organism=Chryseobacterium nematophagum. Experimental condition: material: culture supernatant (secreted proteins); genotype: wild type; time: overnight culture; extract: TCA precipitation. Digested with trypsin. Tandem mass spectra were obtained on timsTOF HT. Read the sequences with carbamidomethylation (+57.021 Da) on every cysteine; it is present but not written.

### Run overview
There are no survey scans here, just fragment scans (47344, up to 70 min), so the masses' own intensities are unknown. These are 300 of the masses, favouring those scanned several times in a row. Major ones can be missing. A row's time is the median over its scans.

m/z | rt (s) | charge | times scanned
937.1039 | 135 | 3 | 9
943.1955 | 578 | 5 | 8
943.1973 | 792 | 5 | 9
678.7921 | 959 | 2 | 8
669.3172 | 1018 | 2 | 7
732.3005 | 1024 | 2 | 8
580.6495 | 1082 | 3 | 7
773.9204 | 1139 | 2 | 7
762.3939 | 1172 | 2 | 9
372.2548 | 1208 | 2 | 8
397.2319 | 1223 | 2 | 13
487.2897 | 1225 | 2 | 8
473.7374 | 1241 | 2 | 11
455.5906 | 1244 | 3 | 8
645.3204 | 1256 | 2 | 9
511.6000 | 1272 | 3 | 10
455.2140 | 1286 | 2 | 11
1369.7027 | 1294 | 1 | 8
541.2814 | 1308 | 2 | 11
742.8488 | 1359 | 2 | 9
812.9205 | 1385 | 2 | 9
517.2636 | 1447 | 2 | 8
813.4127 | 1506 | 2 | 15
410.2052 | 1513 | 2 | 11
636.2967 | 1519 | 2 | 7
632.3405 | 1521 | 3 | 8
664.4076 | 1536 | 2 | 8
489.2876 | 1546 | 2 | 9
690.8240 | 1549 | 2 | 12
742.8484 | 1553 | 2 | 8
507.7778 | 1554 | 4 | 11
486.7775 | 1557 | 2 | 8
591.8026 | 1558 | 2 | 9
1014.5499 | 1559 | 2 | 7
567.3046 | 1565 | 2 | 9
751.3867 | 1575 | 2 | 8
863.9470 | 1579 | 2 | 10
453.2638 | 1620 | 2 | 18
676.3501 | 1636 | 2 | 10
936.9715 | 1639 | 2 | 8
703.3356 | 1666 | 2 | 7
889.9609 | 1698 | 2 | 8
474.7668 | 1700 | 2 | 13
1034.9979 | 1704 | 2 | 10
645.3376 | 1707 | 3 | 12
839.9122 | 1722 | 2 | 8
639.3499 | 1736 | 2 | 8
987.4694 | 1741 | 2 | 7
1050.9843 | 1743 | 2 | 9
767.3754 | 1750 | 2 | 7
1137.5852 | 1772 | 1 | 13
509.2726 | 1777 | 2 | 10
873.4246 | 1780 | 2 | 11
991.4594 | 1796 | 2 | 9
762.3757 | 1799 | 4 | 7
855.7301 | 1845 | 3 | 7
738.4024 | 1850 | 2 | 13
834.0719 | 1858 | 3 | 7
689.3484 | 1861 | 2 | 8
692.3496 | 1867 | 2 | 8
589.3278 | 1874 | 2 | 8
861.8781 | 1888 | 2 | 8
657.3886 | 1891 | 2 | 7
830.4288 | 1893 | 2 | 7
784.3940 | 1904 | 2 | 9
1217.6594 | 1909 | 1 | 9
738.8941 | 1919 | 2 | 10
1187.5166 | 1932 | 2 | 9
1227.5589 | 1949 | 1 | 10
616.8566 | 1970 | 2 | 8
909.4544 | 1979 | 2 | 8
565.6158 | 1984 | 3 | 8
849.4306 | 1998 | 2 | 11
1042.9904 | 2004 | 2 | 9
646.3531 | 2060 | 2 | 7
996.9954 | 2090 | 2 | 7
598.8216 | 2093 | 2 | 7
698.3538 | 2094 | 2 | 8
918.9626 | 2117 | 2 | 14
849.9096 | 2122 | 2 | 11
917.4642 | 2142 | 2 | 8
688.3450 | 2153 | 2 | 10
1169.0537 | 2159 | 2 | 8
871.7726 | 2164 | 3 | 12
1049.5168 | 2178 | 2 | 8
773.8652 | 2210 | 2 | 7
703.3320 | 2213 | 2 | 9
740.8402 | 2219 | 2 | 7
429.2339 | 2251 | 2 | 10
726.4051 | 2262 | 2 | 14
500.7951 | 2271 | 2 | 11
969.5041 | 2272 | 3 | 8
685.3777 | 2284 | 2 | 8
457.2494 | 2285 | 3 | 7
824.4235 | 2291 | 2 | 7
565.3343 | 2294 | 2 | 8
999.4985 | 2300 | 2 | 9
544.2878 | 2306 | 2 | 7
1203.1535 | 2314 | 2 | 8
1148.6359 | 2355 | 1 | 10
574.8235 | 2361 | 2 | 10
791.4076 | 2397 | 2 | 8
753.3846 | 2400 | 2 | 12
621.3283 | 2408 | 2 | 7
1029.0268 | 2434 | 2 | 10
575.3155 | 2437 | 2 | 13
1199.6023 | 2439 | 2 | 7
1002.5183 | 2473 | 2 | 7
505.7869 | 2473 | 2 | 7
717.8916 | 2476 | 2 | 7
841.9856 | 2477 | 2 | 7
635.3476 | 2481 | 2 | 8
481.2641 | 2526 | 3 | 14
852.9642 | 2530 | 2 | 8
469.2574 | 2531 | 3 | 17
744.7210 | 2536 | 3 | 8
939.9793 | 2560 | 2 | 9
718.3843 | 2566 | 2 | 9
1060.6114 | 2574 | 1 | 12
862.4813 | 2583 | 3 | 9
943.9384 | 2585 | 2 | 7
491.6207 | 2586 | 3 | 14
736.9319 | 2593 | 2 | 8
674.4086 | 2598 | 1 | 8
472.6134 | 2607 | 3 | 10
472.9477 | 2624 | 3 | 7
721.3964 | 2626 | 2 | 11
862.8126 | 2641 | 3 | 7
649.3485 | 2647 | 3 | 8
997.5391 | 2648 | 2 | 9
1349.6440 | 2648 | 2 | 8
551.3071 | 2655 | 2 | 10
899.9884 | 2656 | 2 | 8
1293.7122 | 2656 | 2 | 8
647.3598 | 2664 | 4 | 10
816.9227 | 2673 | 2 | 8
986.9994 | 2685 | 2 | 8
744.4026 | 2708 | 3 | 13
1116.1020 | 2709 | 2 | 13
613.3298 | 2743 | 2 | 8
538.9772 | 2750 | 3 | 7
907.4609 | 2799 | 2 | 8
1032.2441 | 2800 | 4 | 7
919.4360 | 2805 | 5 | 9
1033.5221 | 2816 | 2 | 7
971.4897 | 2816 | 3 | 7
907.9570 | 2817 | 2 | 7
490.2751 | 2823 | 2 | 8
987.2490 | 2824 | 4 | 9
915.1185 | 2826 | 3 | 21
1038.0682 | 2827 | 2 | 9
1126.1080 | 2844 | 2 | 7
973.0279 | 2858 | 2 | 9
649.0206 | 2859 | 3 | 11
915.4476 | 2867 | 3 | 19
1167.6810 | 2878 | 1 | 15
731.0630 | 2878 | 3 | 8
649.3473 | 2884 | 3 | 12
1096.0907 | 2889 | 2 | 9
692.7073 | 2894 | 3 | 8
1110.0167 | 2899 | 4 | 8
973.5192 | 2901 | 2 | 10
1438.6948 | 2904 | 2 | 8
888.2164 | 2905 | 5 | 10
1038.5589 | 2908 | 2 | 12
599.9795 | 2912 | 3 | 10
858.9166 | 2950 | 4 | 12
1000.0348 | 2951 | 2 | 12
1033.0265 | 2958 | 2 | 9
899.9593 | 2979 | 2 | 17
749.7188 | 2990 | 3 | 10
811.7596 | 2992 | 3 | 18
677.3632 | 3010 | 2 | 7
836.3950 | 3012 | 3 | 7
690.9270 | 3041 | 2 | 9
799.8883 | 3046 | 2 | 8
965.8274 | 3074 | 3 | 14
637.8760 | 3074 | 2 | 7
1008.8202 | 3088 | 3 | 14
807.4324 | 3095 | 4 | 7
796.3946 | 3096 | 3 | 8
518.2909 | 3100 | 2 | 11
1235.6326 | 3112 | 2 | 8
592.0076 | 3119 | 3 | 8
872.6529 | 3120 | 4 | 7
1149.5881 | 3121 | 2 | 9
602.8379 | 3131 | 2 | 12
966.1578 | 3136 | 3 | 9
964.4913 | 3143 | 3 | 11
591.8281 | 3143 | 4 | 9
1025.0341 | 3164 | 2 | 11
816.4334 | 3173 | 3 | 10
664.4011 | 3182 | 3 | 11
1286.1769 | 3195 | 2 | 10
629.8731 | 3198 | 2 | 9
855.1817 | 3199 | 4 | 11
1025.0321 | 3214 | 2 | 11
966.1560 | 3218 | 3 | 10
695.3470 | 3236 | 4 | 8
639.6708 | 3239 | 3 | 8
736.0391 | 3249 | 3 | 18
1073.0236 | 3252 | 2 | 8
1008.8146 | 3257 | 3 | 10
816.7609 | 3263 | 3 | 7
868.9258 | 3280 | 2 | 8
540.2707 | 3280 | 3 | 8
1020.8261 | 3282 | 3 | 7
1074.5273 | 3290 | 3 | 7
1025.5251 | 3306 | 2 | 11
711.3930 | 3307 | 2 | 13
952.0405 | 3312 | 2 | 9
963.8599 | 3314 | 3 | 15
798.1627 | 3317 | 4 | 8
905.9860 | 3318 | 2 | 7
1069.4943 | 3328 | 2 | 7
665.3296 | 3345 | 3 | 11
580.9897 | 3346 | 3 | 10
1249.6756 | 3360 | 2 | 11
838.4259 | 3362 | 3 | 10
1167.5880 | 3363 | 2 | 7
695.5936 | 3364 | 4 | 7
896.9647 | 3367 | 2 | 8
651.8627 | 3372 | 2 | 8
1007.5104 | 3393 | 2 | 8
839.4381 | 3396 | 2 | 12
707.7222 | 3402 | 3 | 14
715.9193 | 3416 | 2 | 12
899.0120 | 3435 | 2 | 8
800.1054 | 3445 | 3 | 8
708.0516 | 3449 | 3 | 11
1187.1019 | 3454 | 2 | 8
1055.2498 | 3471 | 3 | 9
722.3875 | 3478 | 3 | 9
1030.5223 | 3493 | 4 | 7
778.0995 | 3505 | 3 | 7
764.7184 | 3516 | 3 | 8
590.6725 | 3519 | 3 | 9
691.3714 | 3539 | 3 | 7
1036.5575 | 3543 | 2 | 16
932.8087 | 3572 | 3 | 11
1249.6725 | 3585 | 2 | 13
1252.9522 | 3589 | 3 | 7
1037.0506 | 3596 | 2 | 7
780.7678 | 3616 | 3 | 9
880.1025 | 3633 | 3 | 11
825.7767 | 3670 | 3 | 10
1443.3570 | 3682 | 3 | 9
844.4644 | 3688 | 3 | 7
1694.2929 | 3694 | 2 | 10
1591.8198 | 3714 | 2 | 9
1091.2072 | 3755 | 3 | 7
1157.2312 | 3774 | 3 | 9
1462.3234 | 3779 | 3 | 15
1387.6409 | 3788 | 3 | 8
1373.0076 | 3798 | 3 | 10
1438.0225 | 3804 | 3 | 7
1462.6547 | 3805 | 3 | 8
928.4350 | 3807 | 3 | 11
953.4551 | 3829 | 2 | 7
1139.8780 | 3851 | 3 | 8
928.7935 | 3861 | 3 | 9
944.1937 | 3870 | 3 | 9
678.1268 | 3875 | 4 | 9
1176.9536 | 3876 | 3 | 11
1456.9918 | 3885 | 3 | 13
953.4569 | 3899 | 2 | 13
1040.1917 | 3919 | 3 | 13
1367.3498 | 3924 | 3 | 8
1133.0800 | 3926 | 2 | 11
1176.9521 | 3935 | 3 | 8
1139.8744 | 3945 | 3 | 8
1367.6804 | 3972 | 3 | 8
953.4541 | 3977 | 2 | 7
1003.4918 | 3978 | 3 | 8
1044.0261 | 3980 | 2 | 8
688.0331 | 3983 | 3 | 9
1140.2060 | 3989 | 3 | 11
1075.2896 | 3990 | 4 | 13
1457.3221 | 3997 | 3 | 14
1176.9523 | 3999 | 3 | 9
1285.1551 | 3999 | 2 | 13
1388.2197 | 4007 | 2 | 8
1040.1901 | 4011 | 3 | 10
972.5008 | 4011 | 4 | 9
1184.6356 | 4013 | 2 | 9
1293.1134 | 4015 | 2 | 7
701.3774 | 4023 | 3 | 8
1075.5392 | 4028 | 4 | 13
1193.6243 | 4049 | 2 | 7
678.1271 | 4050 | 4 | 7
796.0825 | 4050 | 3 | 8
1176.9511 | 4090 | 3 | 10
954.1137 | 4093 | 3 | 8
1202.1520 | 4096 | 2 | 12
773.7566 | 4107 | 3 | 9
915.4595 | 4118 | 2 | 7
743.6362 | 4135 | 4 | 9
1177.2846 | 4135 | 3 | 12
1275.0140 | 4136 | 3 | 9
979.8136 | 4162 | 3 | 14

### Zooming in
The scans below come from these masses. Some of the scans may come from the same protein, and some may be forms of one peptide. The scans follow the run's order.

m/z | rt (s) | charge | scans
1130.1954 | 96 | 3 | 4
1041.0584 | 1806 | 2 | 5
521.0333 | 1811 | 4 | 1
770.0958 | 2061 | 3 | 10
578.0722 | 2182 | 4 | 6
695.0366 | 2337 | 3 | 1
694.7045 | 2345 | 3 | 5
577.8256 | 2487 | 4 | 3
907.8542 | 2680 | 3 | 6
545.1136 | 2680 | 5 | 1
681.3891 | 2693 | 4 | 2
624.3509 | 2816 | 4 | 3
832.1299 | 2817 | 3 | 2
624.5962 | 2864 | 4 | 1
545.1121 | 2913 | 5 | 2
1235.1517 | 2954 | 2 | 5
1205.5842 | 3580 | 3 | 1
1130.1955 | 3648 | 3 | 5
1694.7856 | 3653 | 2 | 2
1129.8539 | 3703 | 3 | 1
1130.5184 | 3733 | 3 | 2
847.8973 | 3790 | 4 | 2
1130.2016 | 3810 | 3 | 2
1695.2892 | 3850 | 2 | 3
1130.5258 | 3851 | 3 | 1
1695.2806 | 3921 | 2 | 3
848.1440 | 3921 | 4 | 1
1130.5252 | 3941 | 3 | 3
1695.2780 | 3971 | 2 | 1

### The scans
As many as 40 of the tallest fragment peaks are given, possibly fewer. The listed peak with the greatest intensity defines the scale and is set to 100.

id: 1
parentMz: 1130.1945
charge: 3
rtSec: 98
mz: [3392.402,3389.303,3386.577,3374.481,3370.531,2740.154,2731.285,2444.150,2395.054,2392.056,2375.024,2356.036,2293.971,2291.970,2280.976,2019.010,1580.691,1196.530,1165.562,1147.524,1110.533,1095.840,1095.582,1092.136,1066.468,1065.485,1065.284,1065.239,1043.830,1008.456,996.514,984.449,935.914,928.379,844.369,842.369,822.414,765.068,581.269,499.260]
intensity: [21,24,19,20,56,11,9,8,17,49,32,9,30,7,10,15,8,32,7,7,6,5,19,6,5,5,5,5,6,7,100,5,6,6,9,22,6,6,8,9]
Peak assignments:
996.51	y8
1095.58	y9
1165.56	y19++
2444.15	y20
2731.29	y22
2293.97	b19
928.38	b8-NH3
2375.02	b20-H2O
Ranking:
* ETQNANWTNFYSNIQGFN(deam)YVPGYEYVLR (0.20)
* ETQNANWTNFYSNIQ(deam)GFNYVPGYEYVLR (0.20)
* ETQNANWTNFYSNIQGFNYVPGYEYVLR picked at isotope +1 (0.15)
Protein: DUF4377 domain-containing protein (D1632_09285, A0A3M7LDV6), if the peptide is right

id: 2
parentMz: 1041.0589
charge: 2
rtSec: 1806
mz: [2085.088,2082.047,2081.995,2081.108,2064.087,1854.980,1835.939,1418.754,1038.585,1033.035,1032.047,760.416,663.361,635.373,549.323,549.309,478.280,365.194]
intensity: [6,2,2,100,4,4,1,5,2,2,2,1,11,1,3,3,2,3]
Peak assignments:
1038.59	y10
1418.75	y14
365.19	b3
478.28	b4
549.31	b5
663.36	b6
760.42	b7
1835.94	b18
1032.05	p-H2O++
2081.11	p
Ranking:
* VQHIANPPADGSSIAYTLVK (0.90)
Protein: DUF4377 domain-containing protein (D1632_09285, A0A3M7LDV6)

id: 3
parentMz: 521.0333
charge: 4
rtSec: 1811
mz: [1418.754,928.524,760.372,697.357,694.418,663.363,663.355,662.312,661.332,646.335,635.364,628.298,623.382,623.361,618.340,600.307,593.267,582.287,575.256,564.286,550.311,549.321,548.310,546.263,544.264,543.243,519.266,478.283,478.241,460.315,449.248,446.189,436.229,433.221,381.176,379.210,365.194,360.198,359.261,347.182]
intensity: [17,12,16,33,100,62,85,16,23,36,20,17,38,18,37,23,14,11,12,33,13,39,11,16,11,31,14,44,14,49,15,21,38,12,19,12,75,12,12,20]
Same neutral mass as scan 2, in a different charge state and at about the same time. Shared peaks include that scan's b3, b4, b5, b6 and y14.
Peak assignments:
359.26	y3
460.32	y4
623.38	y5
694.42	y6
1418.75	y14
365.19	b3
478.28	b4
549.32	b5
663.36	b6
347.18	b3-H2O
646.34	b6-NH3
635.36	a6
379.21	int QHI
381.18	int PPAD
436.23	int HIAN
Ranking:
* VQHIANPPADGSSIAYTLVK (0.90)
Protein: DUF4377 domain-containing protein (D1632_09285, A0A3M7LDV6)

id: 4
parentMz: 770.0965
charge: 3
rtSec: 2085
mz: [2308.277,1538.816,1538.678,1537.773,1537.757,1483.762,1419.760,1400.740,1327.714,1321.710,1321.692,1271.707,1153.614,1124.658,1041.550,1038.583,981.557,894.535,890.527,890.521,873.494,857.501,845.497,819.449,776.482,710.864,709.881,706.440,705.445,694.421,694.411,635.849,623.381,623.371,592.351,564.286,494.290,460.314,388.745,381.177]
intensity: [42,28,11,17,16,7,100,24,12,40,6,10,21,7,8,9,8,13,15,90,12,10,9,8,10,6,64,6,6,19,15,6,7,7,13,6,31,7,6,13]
Relative to scan 3, the neutral mass is about 227.16 Da heavier. Recurring here: that scan's y4, y5 and y6. Shifted by that mass: that scan's b3 to 592.35 (b5 here), b4 to 705.45 (b6 here), b5 to 776.48 (b7 here), b6 to 890.52 (b8 here).
Peak assignments:
460.31	y4
623.38	y5
694.41	y6
894.54	y8
981.56	y9
1038.58	y10
1153.61	y11
1321.69	y13
709.88	y14++
592.35	b5
705.45	b6
776.48	b7
388.75	b7++
890.52	b8
494.29	b9++
635.85	b12++
1327.71	b13
1400.74	y14-H2O
873.49	b8-NH3
1483.76	b15-H2O
2308.28	p
381.18	int PPAD
Ranking:
* VKVQHIANPPADGSSIAYTLVK (0.99)
Protein: DUF4377 domain-containing protein (D1632_09285, A0A3M7LDV6)

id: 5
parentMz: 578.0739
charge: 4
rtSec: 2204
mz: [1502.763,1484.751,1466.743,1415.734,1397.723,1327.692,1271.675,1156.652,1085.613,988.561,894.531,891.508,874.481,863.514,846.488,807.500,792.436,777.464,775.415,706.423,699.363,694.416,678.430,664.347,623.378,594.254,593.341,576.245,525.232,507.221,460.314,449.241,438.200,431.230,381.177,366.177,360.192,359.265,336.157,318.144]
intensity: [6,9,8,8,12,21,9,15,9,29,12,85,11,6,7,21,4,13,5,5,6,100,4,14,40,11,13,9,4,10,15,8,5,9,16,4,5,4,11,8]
Compared with scan 4, the neutral mass is about 1.00 Da heavier. The peaks in common include scan 4's y4, y5, y6 and y8. Shifted by that mass: scan 4's b5 to 593.34, b7 to 777.46, b8 to 891.51.
Peak assignments:
359.27	y3
460.31	y4
623.38	y5
694.42	y6
807.50	y7
894.53	y8
593.34	b5
706.42	b6
777.46	b7
891.51	b8
988.56	b9
1085.61	b10
1156.65	b11
1271.68	b12
1415.73	b14
1502.76	b15
874.48	b8-NH3
1397.72	b14-H2O
699.36	b14-H2O++
1484.75	b15-H2O
678.43	a6
863.51	a8
318.14	int AYT-H2O
336.16	int AYT
366.18	int VQ(deam)H
381.18	int PPAD
438.20	int PPADG
449.24	int IAYT
525.23	int PPADGS
Ranking:
* VKVQ(deam)HIANPPADGSSIAYTLVK (0.80)
Protein: DUF4377 domain-containing protein (D1632_09285, A0A3M7LDV6), if the peptide is right

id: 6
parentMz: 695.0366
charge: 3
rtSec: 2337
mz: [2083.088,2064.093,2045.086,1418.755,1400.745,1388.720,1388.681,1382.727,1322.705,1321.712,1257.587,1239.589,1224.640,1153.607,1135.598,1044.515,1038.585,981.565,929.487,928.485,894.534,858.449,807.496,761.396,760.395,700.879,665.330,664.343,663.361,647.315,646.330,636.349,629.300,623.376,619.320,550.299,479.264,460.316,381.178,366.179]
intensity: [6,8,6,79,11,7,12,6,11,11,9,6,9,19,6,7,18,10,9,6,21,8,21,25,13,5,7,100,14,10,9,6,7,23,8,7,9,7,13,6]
Peak assignments:
460.32	y4
623.38	y5
807.50	y7
894.53	y8
981.57	y9
1038.59	y10
1153.61	y11
1224.64	y12
1321.71	y13
1418.76	y14
366.18	b3
479.26	b4
550.30	b5
664.34	b6
761.40	b7
858.45	b8
929.49	b9
1044.52	b10
1388.68	b14
1135.60	y11-H2O
1400.75	y14-H2O
700.88	y14-H2O++
646.33	b6-H2O
647.32	b6-NH3
1257.59	b13-H2O
629.30	b13-H2O++
636.35	a6
381.18	int PPAD
1322.71	y13 M+1
Ranking:
* VQ(deam)HIANPPADGSSIAYTLVK picked at isotope +1 (0.90)
Protein: DUF4377 domain-containing protein (D1632_09285, A0A3M7LDV6)

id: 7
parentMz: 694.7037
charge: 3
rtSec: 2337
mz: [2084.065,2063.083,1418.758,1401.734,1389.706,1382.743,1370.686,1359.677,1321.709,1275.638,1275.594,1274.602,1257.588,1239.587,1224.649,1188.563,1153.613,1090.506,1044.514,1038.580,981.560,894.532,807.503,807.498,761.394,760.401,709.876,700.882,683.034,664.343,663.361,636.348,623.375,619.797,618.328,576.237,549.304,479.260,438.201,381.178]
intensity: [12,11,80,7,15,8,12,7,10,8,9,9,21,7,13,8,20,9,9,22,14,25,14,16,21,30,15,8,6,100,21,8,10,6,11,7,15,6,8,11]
Relative to scan 3, the neutral mass is about 0.99 Da heavier. Recurring here: that scan's y5 and y14. Shifted by that mass: scan 3's b4 to 479.26, b6 to 664.34.
Peak assignments:
623.38	y5
807.50	y7
894.53	y8
981.56	y9
1038.58	y10
1153.61	y11
1224.65	y12
1321.71	y13
1418.76	y14
709.88	y14++
479.26	b4
664.34	b6
761.39	b7
1044.51	b10
1188.56	b12
1275.59	b13
1401.73	y14-NH3
700.88	y14-H2O++
1257.59	b13-H2O
1370.69	b14-H2O
636.35	a6
381.18	int PPAD
438.20	int PPADG
Ranking:
* VQ(deam)HIANPPADGSSIAYTLVK (0.90)
* VQHIAN(deam)PPADGSSIAYTLVK (0.05)
The site of the modification is ambiguous.
Protein: DUF4377 domain-containing protein (D1632_09285, A0A3M7LDV6)

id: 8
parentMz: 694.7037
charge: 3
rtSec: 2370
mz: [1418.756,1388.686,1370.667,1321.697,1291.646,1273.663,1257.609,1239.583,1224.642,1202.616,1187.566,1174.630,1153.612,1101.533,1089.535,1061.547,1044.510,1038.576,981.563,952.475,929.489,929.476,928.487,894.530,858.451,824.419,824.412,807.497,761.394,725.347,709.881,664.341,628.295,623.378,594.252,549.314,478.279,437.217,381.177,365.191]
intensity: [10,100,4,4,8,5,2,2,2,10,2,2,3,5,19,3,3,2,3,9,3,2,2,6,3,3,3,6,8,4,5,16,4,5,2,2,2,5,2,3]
Same precursor as scan 7. A modification may sit on another residue here, which would move the fragments between the two sites. Shared peaks include that scan's y8, y9, y10, y11, y12, y13, y14 and y14++.
Peak assignments:
623.38	y5
807.50	y7
894.53	y8
981.56	y9
1038.58	y10
1153.61	y11
1224.64	y12
1321.70	y13
1418.76	y14
709.88	y14++
365.19	b3
478.28	b4
549.31	b5
664.34	b6
761.39	b7
858.45	b8
929.49	b9
1044.51	b10
1101.53	b11
1388.69	b14
1370.67	b14-H2O
381.18	int AN(deam)PP
437.22	int HIAN(deam)
Ranking:
* VQHIAN(deam)PPADGSSIAYTLVK (0.99)
Protein: DUF4377 domain-containing protein (D1632_09285, A0A3M7LDV6)

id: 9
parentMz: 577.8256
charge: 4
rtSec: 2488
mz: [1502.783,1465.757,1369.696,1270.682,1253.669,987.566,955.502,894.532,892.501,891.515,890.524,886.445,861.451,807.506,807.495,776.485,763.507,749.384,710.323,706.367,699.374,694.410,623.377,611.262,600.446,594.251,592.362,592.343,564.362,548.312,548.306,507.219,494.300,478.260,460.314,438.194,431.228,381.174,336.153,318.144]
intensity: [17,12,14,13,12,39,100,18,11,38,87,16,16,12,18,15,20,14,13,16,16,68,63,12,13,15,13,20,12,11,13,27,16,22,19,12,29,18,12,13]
The same neutral mass as scan 4, at another charge, but 7 min later. The peaks in common include scan 4's b5, b7, b8, b9++, y4, y5, y6 and y8.
Peak assignments:
460.31	y4
623.38	y5
694.41	y6
807.50	y7
894.53	y8
592.36	b5
776.49	b7
890.52	b8
987.57	b9
494.30	b9++
1270.68	b12
1253.67	b12-NH3
699.37	b14-NH3++
564.36	a5
318.14	int AYT-H2O
336.15	int AYT
381.17	int PPAD
Ranking:
* VKVQHIANPPADGSSIAYTLVK (0.90)
Protein: DUF4377 domain-containing protein (D1632_09285, A0A3M7LDV6)

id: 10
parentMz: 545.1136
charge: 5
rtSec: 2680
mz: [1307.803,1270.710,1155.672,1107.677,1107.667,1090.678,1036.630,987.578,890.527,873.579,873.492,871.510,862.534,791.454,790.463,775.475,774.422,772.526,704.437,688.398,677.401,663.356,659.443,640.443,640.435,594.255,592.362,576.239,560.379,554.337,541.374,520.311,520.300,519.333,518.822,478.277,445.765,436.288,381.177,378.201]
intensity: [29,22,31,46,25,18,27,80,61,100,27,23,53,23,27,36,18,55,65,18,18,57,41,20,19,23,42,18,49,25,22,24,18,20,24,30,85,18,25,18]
Compared with scan 9, this peptide measures about 413.26 Da heavier. Recurring here: that scan's b5, b8, b9 and b12. Moved by the same mass: scan 9's y4 to 873.58 (y8 here), y5 to 1036.63 (y9 here), y6 to 1107.68 (y10 here), y8 to 1307.80 (y12 here).
Peak assignments:
560.38	y5
659.44	y6
772.53	y7
873.58	y8
1036.63	y9
518.82	y9++
1107.68	y10
554.34	y10++
1307.80	y12
592.36	b5
890.53	b8
445.77	b8++
987.58	b9
1155.67	b11
1270.71	b12
873.49	b8-NH3
862.53	a8
378.20	int YTL
381.18	int PPAD
478.28	int VQHI
Ranking:
* VKVQHIANPPADGSSIAYTLVKVVSK (0.90)
Protein: DUF4377 domain-containing protein (D1632_09285, A0A3M7LDV6)

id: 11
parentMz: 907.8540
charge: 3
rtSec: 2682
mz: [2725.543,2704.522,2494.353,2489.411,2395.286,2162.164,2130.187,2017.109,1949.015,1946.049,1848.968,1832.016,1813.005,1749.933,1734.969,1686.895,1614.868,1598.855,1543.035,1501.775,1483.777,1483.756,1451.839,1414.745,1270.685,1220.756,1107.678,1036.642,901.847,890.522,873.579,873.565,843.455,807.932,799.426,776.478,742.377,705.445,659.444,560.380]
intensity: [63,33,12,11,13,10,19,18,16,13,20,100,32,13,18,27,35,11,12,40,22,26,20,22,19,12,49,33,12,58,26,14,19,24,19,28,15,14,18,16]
Same neutral mass as scan 10, at another charge and at about the same time. Shared peaks include scan 10's b8, b12, y5, y6, y8, y9 and y10.
Peak assignments:
560.38	y5
659.44	y6
873.58	y8
1036.64	y9
1107.68	y10
1220.76	y11
1451.84	y14
1734.97	y17
1832.02	y18
1946.05	y19
2017.11	y20
2130.19	y21
2395.29	y23
2494.35	y24
705.45	b6
776.48	b7
890.52	b8
1270.69	b12
1414.75	b14
1501.78	b15
1614.87	b16
807.93	b16++
843.46	b17++
1848.97	b18
2162.16	b21
1483.76	b15-H2O
742.38	b15-H2O++
799.43	b16-NH3++
901.85	p-H2O+++
Ranking:
* VKVQHIANPPADGSSIAYTLVKVVSK (0.99)
Protein: DUF4377 domain-containing protein (D1632_09285, A0A3M7LDV6)

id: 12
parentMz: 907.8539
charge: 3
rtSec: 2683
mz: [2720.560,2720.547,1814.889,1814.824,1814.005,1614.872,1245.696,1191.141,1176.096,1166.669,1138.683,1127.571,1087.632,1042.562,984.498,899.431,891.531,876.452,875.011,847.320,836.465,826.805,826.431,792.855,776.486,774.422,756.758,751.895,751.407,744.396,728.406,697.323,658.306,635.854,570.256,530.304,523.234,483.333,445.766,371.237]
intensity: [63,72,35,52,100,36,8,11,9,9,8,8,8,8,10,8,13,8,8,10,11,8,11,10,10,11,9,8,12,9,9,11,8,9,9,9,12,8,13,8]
Peak assignments:
776.49	b7
445.77	b8++
635.85	b12++
1614.87	b16
1814.01	y18-H2O
Ranking:
* VKVQHIANPPADGSSIAYTLVKVVSK (0.60)
Protein: DUF4377 domain-containing protein (D1632_09285, A0A3M7LDV6), if the peptide is right

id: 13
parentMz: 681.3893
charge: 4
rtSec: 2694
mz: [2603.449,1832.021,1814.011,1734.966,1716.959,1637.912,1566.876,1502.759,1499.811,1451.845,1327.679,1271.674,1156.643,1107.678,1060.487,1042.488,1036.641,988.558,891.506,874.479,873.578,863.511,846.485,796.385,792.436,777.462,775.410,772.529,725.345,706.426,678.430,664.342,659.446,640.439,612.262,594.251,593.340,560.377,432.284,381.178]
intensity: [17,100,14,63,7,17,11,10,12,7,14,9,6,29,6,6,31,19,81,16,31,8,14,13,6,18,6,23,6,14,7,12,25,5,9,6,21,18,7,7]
Relative to scan 11, this peptide measures about 0.99 Da heavier. The peaks in common include that scan's y5, y6, y8, y9, y10, y14, y17 and y18. Moved by the same mass: scan 11's b6 to 706.43, b7 to 777.46, b8 to 891.51, b12 to 1271.67, b15 to 1502.76.
Peak assignments:
432.28	y4
560.38	y5
659.45	y6
772.53	y7
873.58	y8
1036.64	y9
1107.68	y10
1451.85	y14
1566.88	y15
1637.91	y16
1734.97	y17
1832.02	y18
593.34	b5
706.43	b6
777.46	b7
891.51	b8
988.56	b9
1156.64	b11
1271.67	b12
1502.76	b15
1716.96	y17-H2O
1814.01	y18-H2O
874.48	b8-NH3
678.43	a6
863.51	a8
381.18	int PPAD
Ranking:
* VKVQ(deam)HIANPPADGSSIAYTLVKVVSK (0.55)
Protein: DUF4377 domain-containing protein (D1632_09285, A0A3M7LDV6), if the peptide is right

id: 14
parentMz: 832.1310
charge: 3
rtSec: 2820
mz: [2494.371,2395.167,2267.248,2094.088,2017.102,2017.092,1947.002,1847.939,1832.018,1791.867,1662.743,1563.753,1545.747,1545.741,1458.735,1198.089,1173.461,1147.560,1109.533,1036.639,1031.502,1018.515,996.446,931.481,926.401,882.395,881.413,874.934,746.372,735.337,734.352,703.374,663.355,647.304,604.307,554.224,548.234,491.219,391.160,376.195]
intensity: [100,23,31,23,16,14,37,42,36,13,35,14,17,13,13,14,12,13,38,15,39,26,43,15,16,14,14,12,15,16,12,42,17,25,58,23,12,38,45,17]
Relative to scan 11, this peptide measures about 227.17 Da lighter. The peaks in common include that scan's y9, y18 and y20. Moved by the same mass: scan 11's b8 to 663.36 (b6 here).
Peak assignments:
1036.64	y9
1832.02	y18
2017.09	y20
2267.25	y22
663.36	b6
1458.74	b15
2494.37	p
Ranking:
* VQHIANPPADGSSIAYTLVKVVSK (0.60)
Protein: DUF4377 domain-containing protein (D1632_09285, A0A3M7LDV6), if the peptide is right

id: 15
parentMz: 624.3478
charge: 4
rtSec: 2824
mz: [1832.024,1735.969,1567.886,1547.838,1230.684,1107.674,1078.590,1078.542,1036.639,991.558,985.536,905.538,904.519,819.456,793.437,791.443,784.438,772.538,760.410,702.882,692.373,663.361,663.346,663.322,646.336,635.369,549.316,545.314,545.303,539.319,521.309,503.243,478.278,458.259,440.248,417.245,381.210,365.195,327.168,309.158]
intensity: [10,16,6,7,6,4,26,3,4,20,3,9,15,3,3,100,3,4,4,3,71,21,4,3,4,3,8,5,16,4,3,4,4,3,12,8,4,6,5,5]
Against scan 10, this peptide measures about 227.17 Da lighter. The peaks in common include that scan's y7, y9 and y10. Shifted by that mass: scan 10's b5 to 365.20 (b3 here), b8 to 663.36 (b6 here), b9 to 760.41 (b7 here).
Peak assignments:
772.54	y7
1036.64	y9
1107.67	y10
819.46	y16++
1832.02	y18
365.20	b3
478.28	b4
549.32	b5
663.36	b6
760.41	b7
646.34	b6-NH3
635.37	a6
Ranking:
* VQHIANPPADGSSIAYTLVKVVSK (0.90)
Protein: DUF4377 domain-containing protein (D1632_09285, A0A3M7LDV6)
Further peaks fit a co-eluting peptide: GLSSIVFQEIR [z=2] - y3 417.25, b5 458.26, y4 545.30, y5 692.37, y6 791.44, y8 991.56, y9 1078.59

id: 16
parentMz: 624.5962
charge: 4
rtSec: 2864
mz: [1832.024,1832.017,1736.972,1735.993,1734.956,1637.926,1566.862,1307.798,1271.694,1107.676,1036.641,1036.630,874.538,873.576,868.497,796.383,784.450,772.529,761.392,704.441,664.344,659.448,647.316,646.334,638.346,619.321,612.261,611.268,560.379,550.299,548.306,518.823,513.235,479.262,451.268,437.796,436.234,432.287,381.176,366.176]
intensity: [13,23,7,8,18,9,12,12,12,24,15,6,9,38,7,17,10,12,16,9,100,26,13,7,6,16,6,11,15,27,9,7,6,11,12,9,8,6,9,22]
Against scan 15, this peptide measures about 0.99 Da heavier. Recurring here: that scan's y7, y9, y10 and y18. Moved by the same mass: that scan's b4 to 479.26, b5 to 550.30, b6 to 664.34, b7 to 761.39.
Peak assignments:
432.29	y4
560.38	y5
659.45	y6
772.53	y7
873.58	y8
1036.64	y9
518.82	y9++
1107.68	y10
1307.80	y12
1566.86	y15
1637.93	y16
1734.96	y17
1832.02	y18
366.18	b3
479.26	b4
550.30	b5
664.34	b6
761.39	b7
646.33	b6-H2O
647.32	b6-NH3
451.27	a4
381.18	int PPAD
Ranking:
* VQ(deam)HIANPPADGSSIAYTLVKVVSK (0.95)
Protein: DUF4377 domain-containing protein (D1632_09285, A0A3M7LDV6)

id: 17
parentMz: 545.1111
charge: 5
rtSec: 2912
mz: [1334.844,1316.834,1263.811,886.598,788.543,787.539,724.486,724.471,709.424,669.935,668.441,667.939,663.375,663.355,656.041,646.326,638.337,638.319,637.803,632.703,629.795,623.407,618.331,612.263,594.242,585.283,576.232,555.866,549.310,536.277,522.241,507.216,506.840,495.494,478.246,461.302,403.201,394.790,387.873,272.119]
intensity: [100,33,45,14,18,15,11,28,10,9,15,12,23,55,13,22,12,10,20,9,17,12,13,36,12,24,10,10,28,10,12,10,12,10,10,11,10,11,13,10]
Relative to scan 15, the neutral mass is about 227.16 Da heavier. Recurring here: that scan's b5 and b6. Shifted by that mass: that scan's y9 to 1263.81 (y11 here), y10 to 1334.84 (y12 here).
Peak assignments:
461.30	y4
787.54	y7
886.60	y8
1263.81	y11
1334.84	y12
724.47	y13++
549.31	b5
663.36	b6
637.80	b13++
623.41	y11-H2O++
1316.83	y12-H2O
646.33	b6-NH3
585.28	b12-H2O++
Ranking:
* VQHIANPPADGSSIAYTLVKVVSKVK (0.90)
Protein: DUF4377 domain-containing protein (D1632_09285, A0A3M7LDV6)

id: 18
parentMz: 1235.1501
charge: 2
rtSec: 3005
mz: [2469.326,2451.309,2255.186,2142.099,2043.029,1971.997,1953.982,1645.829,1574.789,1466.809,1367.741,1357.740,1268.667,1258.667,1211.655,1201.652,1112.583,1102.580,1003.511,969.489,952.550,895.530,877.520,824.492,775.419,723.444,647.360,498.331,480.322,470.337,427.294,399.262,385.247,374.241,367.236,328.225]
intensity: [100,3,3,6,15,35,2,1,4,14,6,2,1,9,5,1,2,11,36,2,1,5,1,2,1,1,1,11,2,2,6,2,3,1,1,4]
Peak assignments:
374.24	y3
647.36	y5
775.42	y6
1003.51	y8
1102.58	y9
1201.65	y10
1258.67	y11
1357.74	y12
1574.79	y14
1645.83	y15
1972.00	y18
2043.03	y19
2142.10	y20
2255.19	y21
328.23	b3
427.29	b4
498.33	b5
723.44	b7
824.49	b8
895.53	b9
952.55	b10
1112.58	b11
1211.66	b12
1268.67	b13
1367.74	b14
1466.81	b15
1953.98	y18-H2O
480.32	b5-H2O
877.52	b9-H2O
470.34	a5
2469.33	p
Ranking:
* TLIVAPQTAGCVGVVPMQCLQVK (0.99)
Protein: DUF4377 domain-containing protein (D1632_09285, A0A3M7LDV6)

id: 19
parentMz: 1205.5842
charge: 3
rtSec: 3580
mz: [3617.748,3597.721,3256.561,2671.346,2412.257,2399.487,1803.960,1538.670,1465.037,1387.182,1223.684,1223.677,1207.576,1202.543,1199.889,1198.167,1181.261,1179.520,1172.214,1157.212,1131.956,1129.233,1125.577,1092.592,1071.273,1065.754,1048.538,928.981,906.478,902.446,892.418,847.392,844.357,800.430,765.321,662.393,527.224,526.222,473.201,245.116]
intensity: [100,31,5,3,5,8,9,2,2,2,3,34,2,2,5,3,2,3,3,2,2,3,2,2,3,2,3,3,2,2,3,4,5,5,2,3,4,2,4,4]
Peak assignments:
1223.68	y10
800.43	y13++
1803.96	y15
3256.56	y27
473.20	b4
844.36	b7
526.22	b5-H2O
1199.89	p-NH3+++
Ranking:
* ETQNANWTNFYSNIQGFNYVPGYEYVLRVK (0.60)
Protein: DUF4377 domain-containing protein (D1632_09285, A0A3M7LDV6), if the peptide is right

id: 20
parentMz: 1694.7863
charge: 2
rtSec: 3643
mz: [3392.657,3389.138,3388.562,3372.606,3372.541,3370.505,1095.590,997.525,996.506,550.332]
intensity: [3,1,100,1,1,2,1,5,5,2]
Peak assignments:
550.33	y4
996.51	y8
1095.59	y9
3388.56	p
Ranking:
* ETQ(deam)NANWTNFYSNIQGFNYVPGYEYVLR (0.10)
* ETQNANWTNFYSNIQ(deam)GFNYVPGYEYVLR (0.05)
* ETQNANWTN(deam)FYSNIQGFNYVPGYEYVLR (0.05)
* ETQNAN(deam)WTNFYSNIQGFNYVPGYEYVLR (0.05)
The site of the modification is ambiguous.
Protein: DUF4377 domain-containing protein (D1632_09285, A0A3M7LDV6), if the peptide is right

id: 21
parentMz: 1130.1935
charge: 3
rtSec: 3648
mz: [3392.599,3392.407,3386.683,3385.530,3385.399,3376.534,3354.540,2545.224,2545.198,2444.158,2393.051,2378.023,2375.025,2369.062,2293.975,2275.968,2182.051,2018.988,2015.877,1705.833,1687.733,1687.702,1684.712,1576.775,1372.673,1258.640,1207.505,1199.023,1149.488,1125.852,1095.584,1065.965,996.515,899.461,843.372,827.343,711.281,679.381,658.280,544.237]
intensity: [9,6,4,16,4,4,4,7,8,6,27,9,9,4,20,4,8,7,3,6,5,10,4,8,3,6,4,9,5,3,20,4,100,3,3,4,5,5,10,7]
Peak assignments:
679.38	y5
899.46	y7
996.52	y8
1095.58	y9
1258.64	y10
1372.67	y11
1576.78	y13
2018.99	y17
2182.05	y18
2444.16	y20
2545.20	y21
544.24	b5
658.28	b6
1207.51	b10
1684.71	b14
2293.98	b19
2393.05	b20
827.34	b7-NH3
2275.97	b19-H2O
2375.03	b20-H2O
Ranking:
* ETQNANWTN(deam)FYSNIQGFNYVPGYEYVLR (0.95)
Protein: DUF4377 domain-containing protein (D1632_09285, A0A3M7LDV6)

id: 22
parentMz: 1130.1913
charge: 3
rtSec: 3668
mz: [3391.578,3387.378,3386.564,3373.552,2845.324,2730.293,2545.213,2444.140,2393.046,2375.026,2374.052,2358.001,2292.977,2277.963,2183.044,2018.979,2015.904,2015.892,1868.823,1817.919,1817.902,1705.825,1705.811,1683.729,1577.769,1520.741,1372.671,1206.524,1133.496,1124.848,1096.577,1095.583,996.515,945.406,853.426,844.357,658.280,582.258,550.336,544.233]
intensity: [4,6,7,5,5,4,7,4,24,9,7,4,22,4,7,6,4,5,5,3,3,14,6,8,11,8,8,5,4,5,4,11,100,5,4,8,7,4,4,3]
Same precursor as scan 21 and at about the same time. A modification may sit on another residue here, which would move the fragments between the two sites. Recurring here: scan 21's b5, b6, b20, y8, y9, y20 and y21.
Peak assignments:
550.34	y4
996.52	y8
1095.58	y9
1520.74	y12
1577.77	y13
1705.83	y14
2183.04	y18
2444.14	y20
2545.21	y21
2845.32	y23
544.23	b5
658.28	b6
844.36	b7
945.41	b8
1206.52	b10
1683.73	b14
1868.82	b16
2015.89	b17
2393.05	b20
2375.03	b20-H2O
1096.58	y9 M+1
Ranking:
* ETQNANWTNFYSNIQGFN(deam)YVPGYEYVLR (0.75)
Protein: DUF4377 domain-containing protein (D1632_09285, A0A3M7LDV6), if the peptide is right

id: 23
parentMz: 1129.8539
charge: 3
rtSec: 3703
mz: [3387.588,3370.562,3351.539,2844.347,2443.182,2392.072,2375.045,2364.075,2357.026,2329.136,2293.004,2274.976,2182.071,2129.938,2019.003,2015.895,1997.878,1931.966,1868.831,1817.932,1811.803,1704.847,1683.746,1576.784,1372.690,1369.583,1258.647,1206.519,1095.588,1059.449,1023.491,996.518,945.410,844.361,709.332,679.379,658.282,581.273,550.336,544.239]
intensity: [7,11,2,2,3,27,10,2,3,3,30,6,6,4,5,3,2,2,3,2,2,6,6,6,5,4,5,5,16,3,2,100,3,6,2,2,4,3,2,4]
Compared with scan 21, the neutral mass is about 1.02 Da lighter. Recurring here: that scan's y5, y8, y9, y10, y11, y13, y17 and y18. Moved by the same mass: scan 21's b19 to 2293.00, b20 to 2392.07, y20 to 2443.18.
Peak assignments:
550.34	y4
679.38	y5
996.52	y8
1095.59	y9
1258.65	y10
1372.69	y11
1576.78	y13
1704.85	y14
1817.93	y15
1931.97	y16
2019.00	y17
2182.07	y18
2329.14	y19
2443.18	y20
2844.35	y23
544.24	b5
658.28	b6
844.36	b7
945.41	b8
1059.45	b9
1206.52	b10
1369.58	b11
1683.75	b14
1811.80	b15
1868.83	b16
2015.90	b17
2129.94	b18
2293.00	b19
2392.07	b20
1997.88	b17-H2O
2274.98	b19-H2O
2375.05	b20-NH3
2364.08	a20
3387.59	p
Ranking:
* ETQNANWTNFYSNIQGFNYVPGYEYVLR (0.98)
Protein: DUF4377 domain-containing protein (D1632_09285, A0A3M7LDV6)

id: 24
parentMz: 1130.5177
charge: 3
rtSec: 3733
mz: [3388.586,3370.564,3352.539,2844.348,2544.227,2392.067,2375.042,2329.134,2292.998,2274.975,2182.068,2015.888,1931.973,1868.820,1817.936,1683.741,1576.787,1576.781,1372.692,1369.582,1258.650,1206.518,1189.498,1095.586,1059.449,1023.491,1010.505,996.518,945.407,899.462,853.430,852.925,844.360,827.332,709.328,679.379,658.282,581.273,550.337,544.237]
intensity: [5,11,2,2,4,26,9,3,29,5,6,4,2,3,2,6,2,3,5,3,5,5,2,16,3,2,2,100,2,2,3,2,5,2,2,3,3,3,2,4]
Relative to scan 21, this peptide measures about 0.97 Da heavier. The peaks in common include scan 21's b6, y5, y7, y8, y9, y10, y11 and y13.
Peak assignments:
550.34	y4
679.38	y5
899.46	y7
996.52	y8
1095.59	y9
1258.65	y10
1372.69	y11
1576.78	y13
544.24	b5
658.28	b6
844.36	b7
945.41	b8
1059.45	b9
1206.52	b10
1369.58	b11
827.33	b7-NH3
1189.50	b10-NH3
Ranking:
* ETQNANWTNFYSN(deam)IQ(deam)GFNYVPGYEYVLR (0.95)
Protein: DUF4377 domain-containing protein (D1632_09285, A0A3M7LDV6)

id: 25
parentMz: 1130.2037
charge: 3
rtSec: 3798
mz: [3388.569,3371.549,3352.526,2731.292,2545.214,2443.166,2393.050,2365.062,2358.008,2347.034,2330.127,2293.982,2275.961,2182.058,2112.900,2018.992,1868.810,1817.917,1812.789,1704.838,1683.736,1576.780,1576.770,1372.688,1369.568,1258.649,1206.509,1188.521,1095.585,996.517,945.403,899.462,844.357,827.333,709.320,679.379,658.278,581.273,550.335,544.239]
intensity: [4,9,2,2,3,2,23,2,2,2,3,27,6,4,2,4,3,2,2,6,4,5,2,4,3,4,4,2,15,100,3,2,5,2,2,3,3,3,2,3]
Peak assignments:
550.34	y4
679.38	y5
899.46	y7
996.52	y8
1095.59	y9
1258.65	y10
1372.69	y11
1576.78	y13
1704.84	y14
1817.92	y15
2018.99	y17
2182.06	y18
2443.17	y20
544.24	b5
658.28	b6
844.36	b7
945.40	b8
1206.51	b10
1369.57	b11
1683.74	b14
1868.81	b16
827.33	b7-NH3
2112.90	b18-NH3
2275.96	b19-NH3
709.32	int PGYEYV
Ranking:
* ETQNANWTNFYSNIQGFNYVPGYEYVLR picked at isotope +1 (0.90)
Protein: DUF4377 domain-containing protein (D1632_09285, A0A3M7LDV6)

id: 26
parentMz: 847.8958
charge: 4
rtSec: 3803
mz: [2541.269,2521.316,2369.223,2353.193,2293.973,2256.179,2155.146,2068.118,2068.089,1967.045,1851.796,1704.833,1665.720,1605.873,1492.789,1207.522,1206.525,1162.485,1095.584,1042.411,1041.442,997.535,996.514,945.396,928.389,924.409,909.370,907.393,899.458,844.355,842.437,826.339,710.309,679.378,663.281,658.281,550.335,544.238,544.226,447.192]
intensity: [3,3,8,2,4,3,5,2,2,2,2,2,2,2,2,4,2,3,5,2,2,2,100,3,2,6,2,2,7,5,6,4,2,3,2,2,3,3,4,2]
Peak assignments:
550.34	y4
679.38	y5
842.44	y6
899.46	y7
996.51	y8
1095.58	y9
1704.83	y14
544.24	b5
658.28	b6
844.36	b7
945.40	b8
1206.53	b10
826.34	b7-H2O
928.39	b8-NH3
1041.44	b9-H2O
1042.41	b9-NH3
1665.72	b14-H2O
1851.80	b16-NH3
1207.52	b10 M+1
Ranking:
* ETQNANWTNFYSNIQGFNYVPGYEYVLR picked at isotope +1 (0.45)
* ETQNANWTNFYSN(deam)IQGFNYVPGYEYVLR (0.15)
* ETQNANWTNFYSNIQ(deam)GFNYVPGYEYVLR (0.15)
* ETQNANWTNFYSNIQGFN(deam)YVPGYEYVLR (0.05)
Protein: DUF4377 domain-containing protein (D1632_09285, A0A3M7LDV6)

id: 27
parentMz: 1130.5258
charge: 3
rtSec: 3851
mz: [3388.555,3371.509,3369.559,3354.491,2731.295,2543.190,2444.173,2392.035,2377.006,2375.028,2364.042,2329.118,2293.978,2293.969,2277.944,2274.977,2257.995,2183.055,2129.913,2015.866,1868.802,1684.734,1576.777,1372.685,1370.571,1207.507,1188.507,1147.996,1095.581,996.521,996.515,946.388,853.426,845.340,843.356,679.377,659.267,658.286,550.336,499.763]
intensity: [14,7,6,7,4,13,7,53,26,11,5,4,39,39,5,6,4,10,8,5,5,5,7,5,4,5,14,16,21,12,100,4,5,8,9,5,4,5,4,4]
Peak assignments:
550.34	y4
679.38	y5
996.52	y8
1095.58	y9
1372.69	y11
1576.78	y13
853.43	y14++
2183.06	y18
2444.17	y20
2731.30	y22
659.27	b6
845.34	b7
946.39	b8
1207.51	b10
1370.57	b11
1684.73	b14
2277.94	b19-NH3
2377.01	b20-NH3
Ranking:
* ETQNAN(deam)WTNFYSNIQ(deam)GFNYVPGYEYVLR (0.25)
* ETQ(deam)NANWTNFYSNIQ(deam)GFNYVPGYEYVLR (0.20)
* ETQN(deam)ANWTNFYSNIQ(deam)GFNYVPGYEYVLR (0.20)
* ETQNAN(deam)WTNFYSN(deam)IQGFNYVPGYEYVLR (0.05)
The site of the modification is ambiguous.
Protein: DUF4377 domain-containing protein (D1632_09285, A0A3M7LDV6), if the peptide is right

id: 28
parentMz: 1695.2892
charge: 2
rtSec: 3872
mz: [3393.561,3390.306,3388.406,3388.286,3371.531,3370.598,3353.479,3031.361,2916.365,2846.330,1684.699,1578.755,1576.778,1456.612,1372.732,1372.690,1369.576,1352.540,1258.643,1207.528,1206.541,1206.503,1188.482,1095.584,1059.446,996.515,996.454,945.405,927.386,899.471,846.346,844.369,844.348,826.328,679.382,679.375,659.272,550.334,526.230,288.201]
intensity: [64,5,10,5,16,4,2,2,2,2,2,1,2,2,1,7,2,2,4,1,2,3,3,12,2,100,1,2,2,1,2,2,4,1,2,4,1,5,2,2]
Peak assignments:
288.20	y2
550.33	y4
679.38	y5
899.47	y7
996.52	y8
1095.58	y9
1258.64	y10
1372.69	y11
1576.78	y13
2916.37	y24
844.35	b7
945.41	b8
1059.45	b9
1206.50	b10
1369.58	b11
1456.61	b12
526.23	b5-H2O
927.39	b8-H2O
1352.54	b11-NH3
Ranking:
* ETQNANWTNFYSN(deam)IQGFNYVPGYEYVLR picked at isotope +1 (0.80)
* ETQNANWTNFYSNIQ(deam)GFNYVPGYEYVLR picked at isotope +1 (0.05)
Protein: DUF4377 domain-containing protein (D1632_09285, A0A3M7LDV6)

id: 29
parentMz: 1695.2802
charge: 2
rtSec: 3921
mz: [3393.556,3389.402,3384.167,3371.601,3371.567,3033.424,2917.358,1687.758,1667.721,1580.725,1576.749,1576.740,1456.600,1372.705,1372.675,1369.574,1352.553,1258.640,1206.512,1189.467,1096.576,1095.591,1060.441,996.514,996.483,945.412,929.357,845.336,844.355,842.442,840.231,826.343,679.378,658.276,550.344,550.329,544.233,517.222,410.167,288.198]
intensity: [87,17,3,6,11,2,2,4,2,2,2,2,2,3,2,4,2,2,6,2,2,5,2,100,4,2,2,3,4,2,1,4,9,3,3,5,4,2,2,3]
Same neutral mass as scan 24, in a different charge state, but 3 min later. Recurring here: that scan's b11, y4, y5, y8, y9, y10, y11 and y13.
Peak assignments:
288.20	y2
550.33	y4
679.38	y5
842.44	y6
996.51	y8
1095.59	y9
1258.64	y10
1372.68	y11
1576.75	y13
2917.36	y24
544.23	b5
658.28	b6
844.36	b7
945.41	b8
1206.51	b10
1369.57	b11
1456.60	b12
826.34	b7-H2O
1189.47	b10-NH3
1352.55	b11-NH3
1667.72	b14-NH3
Ranking:
* ETQNANWTNFYSN(deam)IQ(deam)GFNYVPGYEYVLR (0.95)
Protein: DUF4377 domain-containing protein (D1632_09285, A0A3M7LDV6)

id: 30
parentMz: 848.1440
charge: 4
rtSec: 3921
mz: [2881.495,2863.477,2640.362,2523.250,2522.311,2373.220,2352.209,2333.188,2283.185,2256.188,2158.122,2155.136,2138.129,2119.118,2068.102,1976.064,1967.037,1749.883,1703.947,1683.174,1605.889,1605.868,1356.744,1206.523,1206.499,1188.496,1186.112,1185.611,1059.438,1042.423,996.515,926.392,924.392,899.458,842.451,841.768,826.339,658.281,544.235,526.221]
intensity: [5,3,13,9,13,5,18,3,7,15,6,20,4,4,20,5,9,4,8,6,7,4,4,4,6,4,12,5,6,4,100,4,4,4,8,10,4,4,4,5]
Peak assignments:
842.45	y6
899.46	y7
996.52	y8
544.24	b5
658.28	b6
1059.44	b9
1206.52	b10
526.22	b5-H2O
826.34	b7-H2O
1042.42	b9-NH3
1188.50	b10-H2O
Ranking:
* ETQNANWTNFYSNIQGFN(deam)YVPGYEYVLR picked at isotope +1 (0.20)
* ETQNANWTNFYSN(deam)IQGFNYVPGYEYVLR picked at isotope +1 (0.20)
* ETQNANWTNFYSNIQ(deam)GFN(deam)YVPGYEYVLR (0.15)
* ETQNANWTNFYSN(deam)IQ(deam)GFNYVPGYEYVLR (0.15)
Protein: DUF4377 domain-containing protein (D1632_09285, A0A3M7LDV6), if the peptide is right

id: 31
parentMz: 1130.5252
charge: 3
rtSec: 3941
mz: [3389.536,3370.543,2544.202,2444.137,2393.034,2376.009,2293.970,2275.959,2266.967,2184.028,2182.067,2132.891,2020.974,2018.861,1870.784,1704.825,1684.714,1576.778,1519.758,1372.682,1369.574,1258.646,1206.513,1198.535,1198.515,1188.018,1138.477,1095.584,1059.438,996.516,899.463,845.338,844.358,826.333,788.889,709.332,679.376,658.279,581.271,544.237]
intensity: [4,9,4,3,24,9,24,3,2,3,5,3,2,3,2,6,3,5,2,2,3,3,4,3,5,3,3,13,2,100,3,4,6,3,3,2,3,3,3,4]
Peak assignments:
679.38	y5
899.46	y7
996.52	y8
1095.58	y9
1258.65	y10
1372.68	y11
1519.76	y12
1576.78	y13
788.89	y13++
1704.83	y14
2444.14	y20
544.24	b5
658.28	b6
844.36	b7
1059.44	b9
1206.51	b10
1369.57	b11
1684.71	b14
2293.97	b19
2393.03	b20
826.33	b7-H2O
2275.96	b19-H2O
2376.01	b20-NH3
Ranking:
* ETQNANWTNFYSN(deam)IQGFNYVPGYEYVLR picked at isotope +1 (0.80)
* ETQNANWTNFYSN(deam)IQ(deam)GFNYVPGYEYVLR (0.05)
A deamidated peptide is hard to tell from a heavier isotope of the unmodified one.
Protein: DUF4377 domain-containing protein (D1632_09285, A0A3M7LDV6)

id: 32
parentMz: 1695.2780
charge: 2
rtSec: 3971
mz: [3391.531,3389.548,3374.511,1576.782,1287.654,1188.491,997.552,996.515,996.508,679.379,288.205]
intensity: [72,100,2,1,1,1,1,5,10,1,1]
Peak assignments: none made
Ranking: unidentified

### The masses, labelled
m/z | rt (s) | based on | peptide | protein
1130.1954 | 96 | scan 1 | ETQNANWTNFYSNIQGFN(deam)YVPGYEYVLR (only a guess) | DUF4377 domain-containing protein (A0A3M7LDV6), if the peptide is right
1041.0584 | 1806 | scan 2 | VQHIANPPADGSSIAYTLVK | DUF4377 domain-containing protein (A0A3M7LDV6)
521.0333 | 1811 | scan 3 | VQHIANPPADGSSIAYTLVK | DUF4377 domain-containing protein (A0A3M7LDV6)
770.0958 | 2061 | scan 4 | VKVQHIANPPADGSSIAYTLVK | DUF4377 domain-containing protein (A0A3M7LDV6)
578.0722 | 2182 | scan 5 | VKVQ(deam)HIANPPADGSSIAYTLVK (uncertain) | DUF4377 domain-containing protein (A0A3M7LDV6), if the peptide is right
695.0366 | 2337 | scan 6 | VQ(deam)HIANPPADGSSIAYTLVK picked at isotope +1 | DUF4377 domain-containing protein (A0A3M7LDV6)
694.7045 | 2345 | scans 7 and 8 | VQHIAN(deam)PPADGSSIAYTLVK | DUF4377 domain-containing protein (A0A3M7LDV6)
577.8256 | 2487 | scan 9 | VKVQHIANPPADGSSIAYTLVK | DUF4377 domain-containing protein (A0A3M7LDV6)
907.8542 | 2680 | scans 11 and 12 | VKVQHIANPPADGSSIAYTLVKVVSK | DUF4377 domain-containing protein (A0A3M7LDV6)
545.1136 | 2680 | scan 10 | VKVQHIANPPADGSSIAYTLVKVVSK | DUF4377 domain-containing protein (A0A3M7LDV6)
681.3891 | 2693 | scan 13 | VKVQ(deam)HIANPPADGSSIAYTLVKVVSK (uncertain) | DUF4377 domain-containing protein (A0A3M7LDV6), if the peptide is right
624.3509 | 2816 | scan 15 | VQHIANPPADGSSIAYTLVKVVSK | DUF4377 domain-containing protein (A0A3M7LDV6)
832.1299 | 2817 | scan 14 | VQHIANPPADGSSIAYTLVKVVSK (uncertain) | DUF4377 domain-containing protein (A0A3M7LDV6), if the peptide is right
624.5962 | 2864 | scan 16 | VQ(deam)HIANPPADGSSIAYTLVKVVSK | DUF4377 domain-containing protein (A0A3M7LDV6)
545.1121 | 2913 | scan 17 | VQHIANPPADGSSIAYTLVKVVSKVK | DUF4377 domain-containing protein (A0A3M7LDV6)
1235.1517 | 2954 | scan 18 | TLIVAPQTAGCVGVVPMQCLQVK | DUF4377 domain-containing protein (A0A3M7LDV6)
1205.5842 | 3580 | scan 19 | ETQNANWTNFYSNIQGFNYVPGYEYVLRVK (uncertain) | DUF4377 domain-containing protein (A0A3M7LDV6), if the peptide is right
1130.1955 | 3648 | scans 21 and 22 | ETQNANWTN(deam)FYSNIQGFNYVPGYEYVLR | DUF4377 domain-containing protein (A0A3M7LDV6)
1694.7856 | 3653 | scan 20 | ETQ(deam)NANWTNFYSNIQGFNYVPGYEYVLR (only a guess) | DUF4377 domain-containing protein (A0A3M7LDV6), if the peptide is right
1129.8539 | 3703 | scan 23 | ETQNANWTNFYSNIQGFNYVPGYEYVLR | DUF4377 domain-containing protein (A0A3M7LDV6)
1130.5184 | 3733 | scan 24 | ETQNANWTNFYSN(deam)IQ(deam)GFNYVPGYEYVLR | DUF4377 domain-containing protein (A0A3M7LDV6)
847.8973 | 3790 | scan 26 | ETQNANWTNFYSNIQGFNYVPGYEYVLR picked at isotope +1 (modification uncertain) | DUF4377 domain-containing protein (A0A3M7LDV6)
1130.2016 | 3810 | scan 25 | ETQNANWTNFYSNIQGFNYVPGYEYVLR picked at isotope +1 | DUF4377 domain-containing protein (A0A3M7LDV6)
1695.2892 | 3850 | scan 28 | ETQNANWTNFYSN(deam)IQGFNYVPGYEYVLR picked at isotope +1 (uncertain) | DUF4377 domain-containing protein (A0A3M7LDV6)
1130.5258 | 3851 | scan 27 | ETQNAN(deam)WTNFYSNIQ(deam)GFNYVPGYEYVLR (only a guess) | DUF4377 domain-containing protein (A0A3M7LDV6), if the peptide is right
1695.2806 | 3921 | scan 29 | ETQNANWTNFYSN(deam)IQ(deam)GFNYVPGYEYVLR | DUF4377 domain-containing protein (A0A3M7LDV6)
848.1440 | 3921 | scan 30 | ETQNANWTNFYSNIQGFN(deam)YVPGYEYVLR picked at isotope +1 (only a guess) | DUF4377 domain-containing protein (A0A3M7LDV6), if the peptide is right
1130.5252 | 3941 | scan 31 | ETQNANWTNFYSN(deam)IQGFNYVPGYEYVLR picked at isotope +1 (uncertain) | DUF4377 domain-containing protein (A0A3M7LDV6)
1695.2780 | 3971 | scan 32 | unlabelled | -

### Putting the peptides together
- Scans 2, 3, 4, 6, 7, 8, 9, 10, 11, 15, 16, 17, 18, 21, 23, 24, 25, 26, 28, 29 and 31: 7 peptides of DUF4377 domain-containing protein (D1632_09285, A0A3M7LDV6). These scans cover residues 41-119 of its 120 residues. Scans 1, 5, 12, 13, 14, 19, 20, 22, 27 and 30 may belong here too.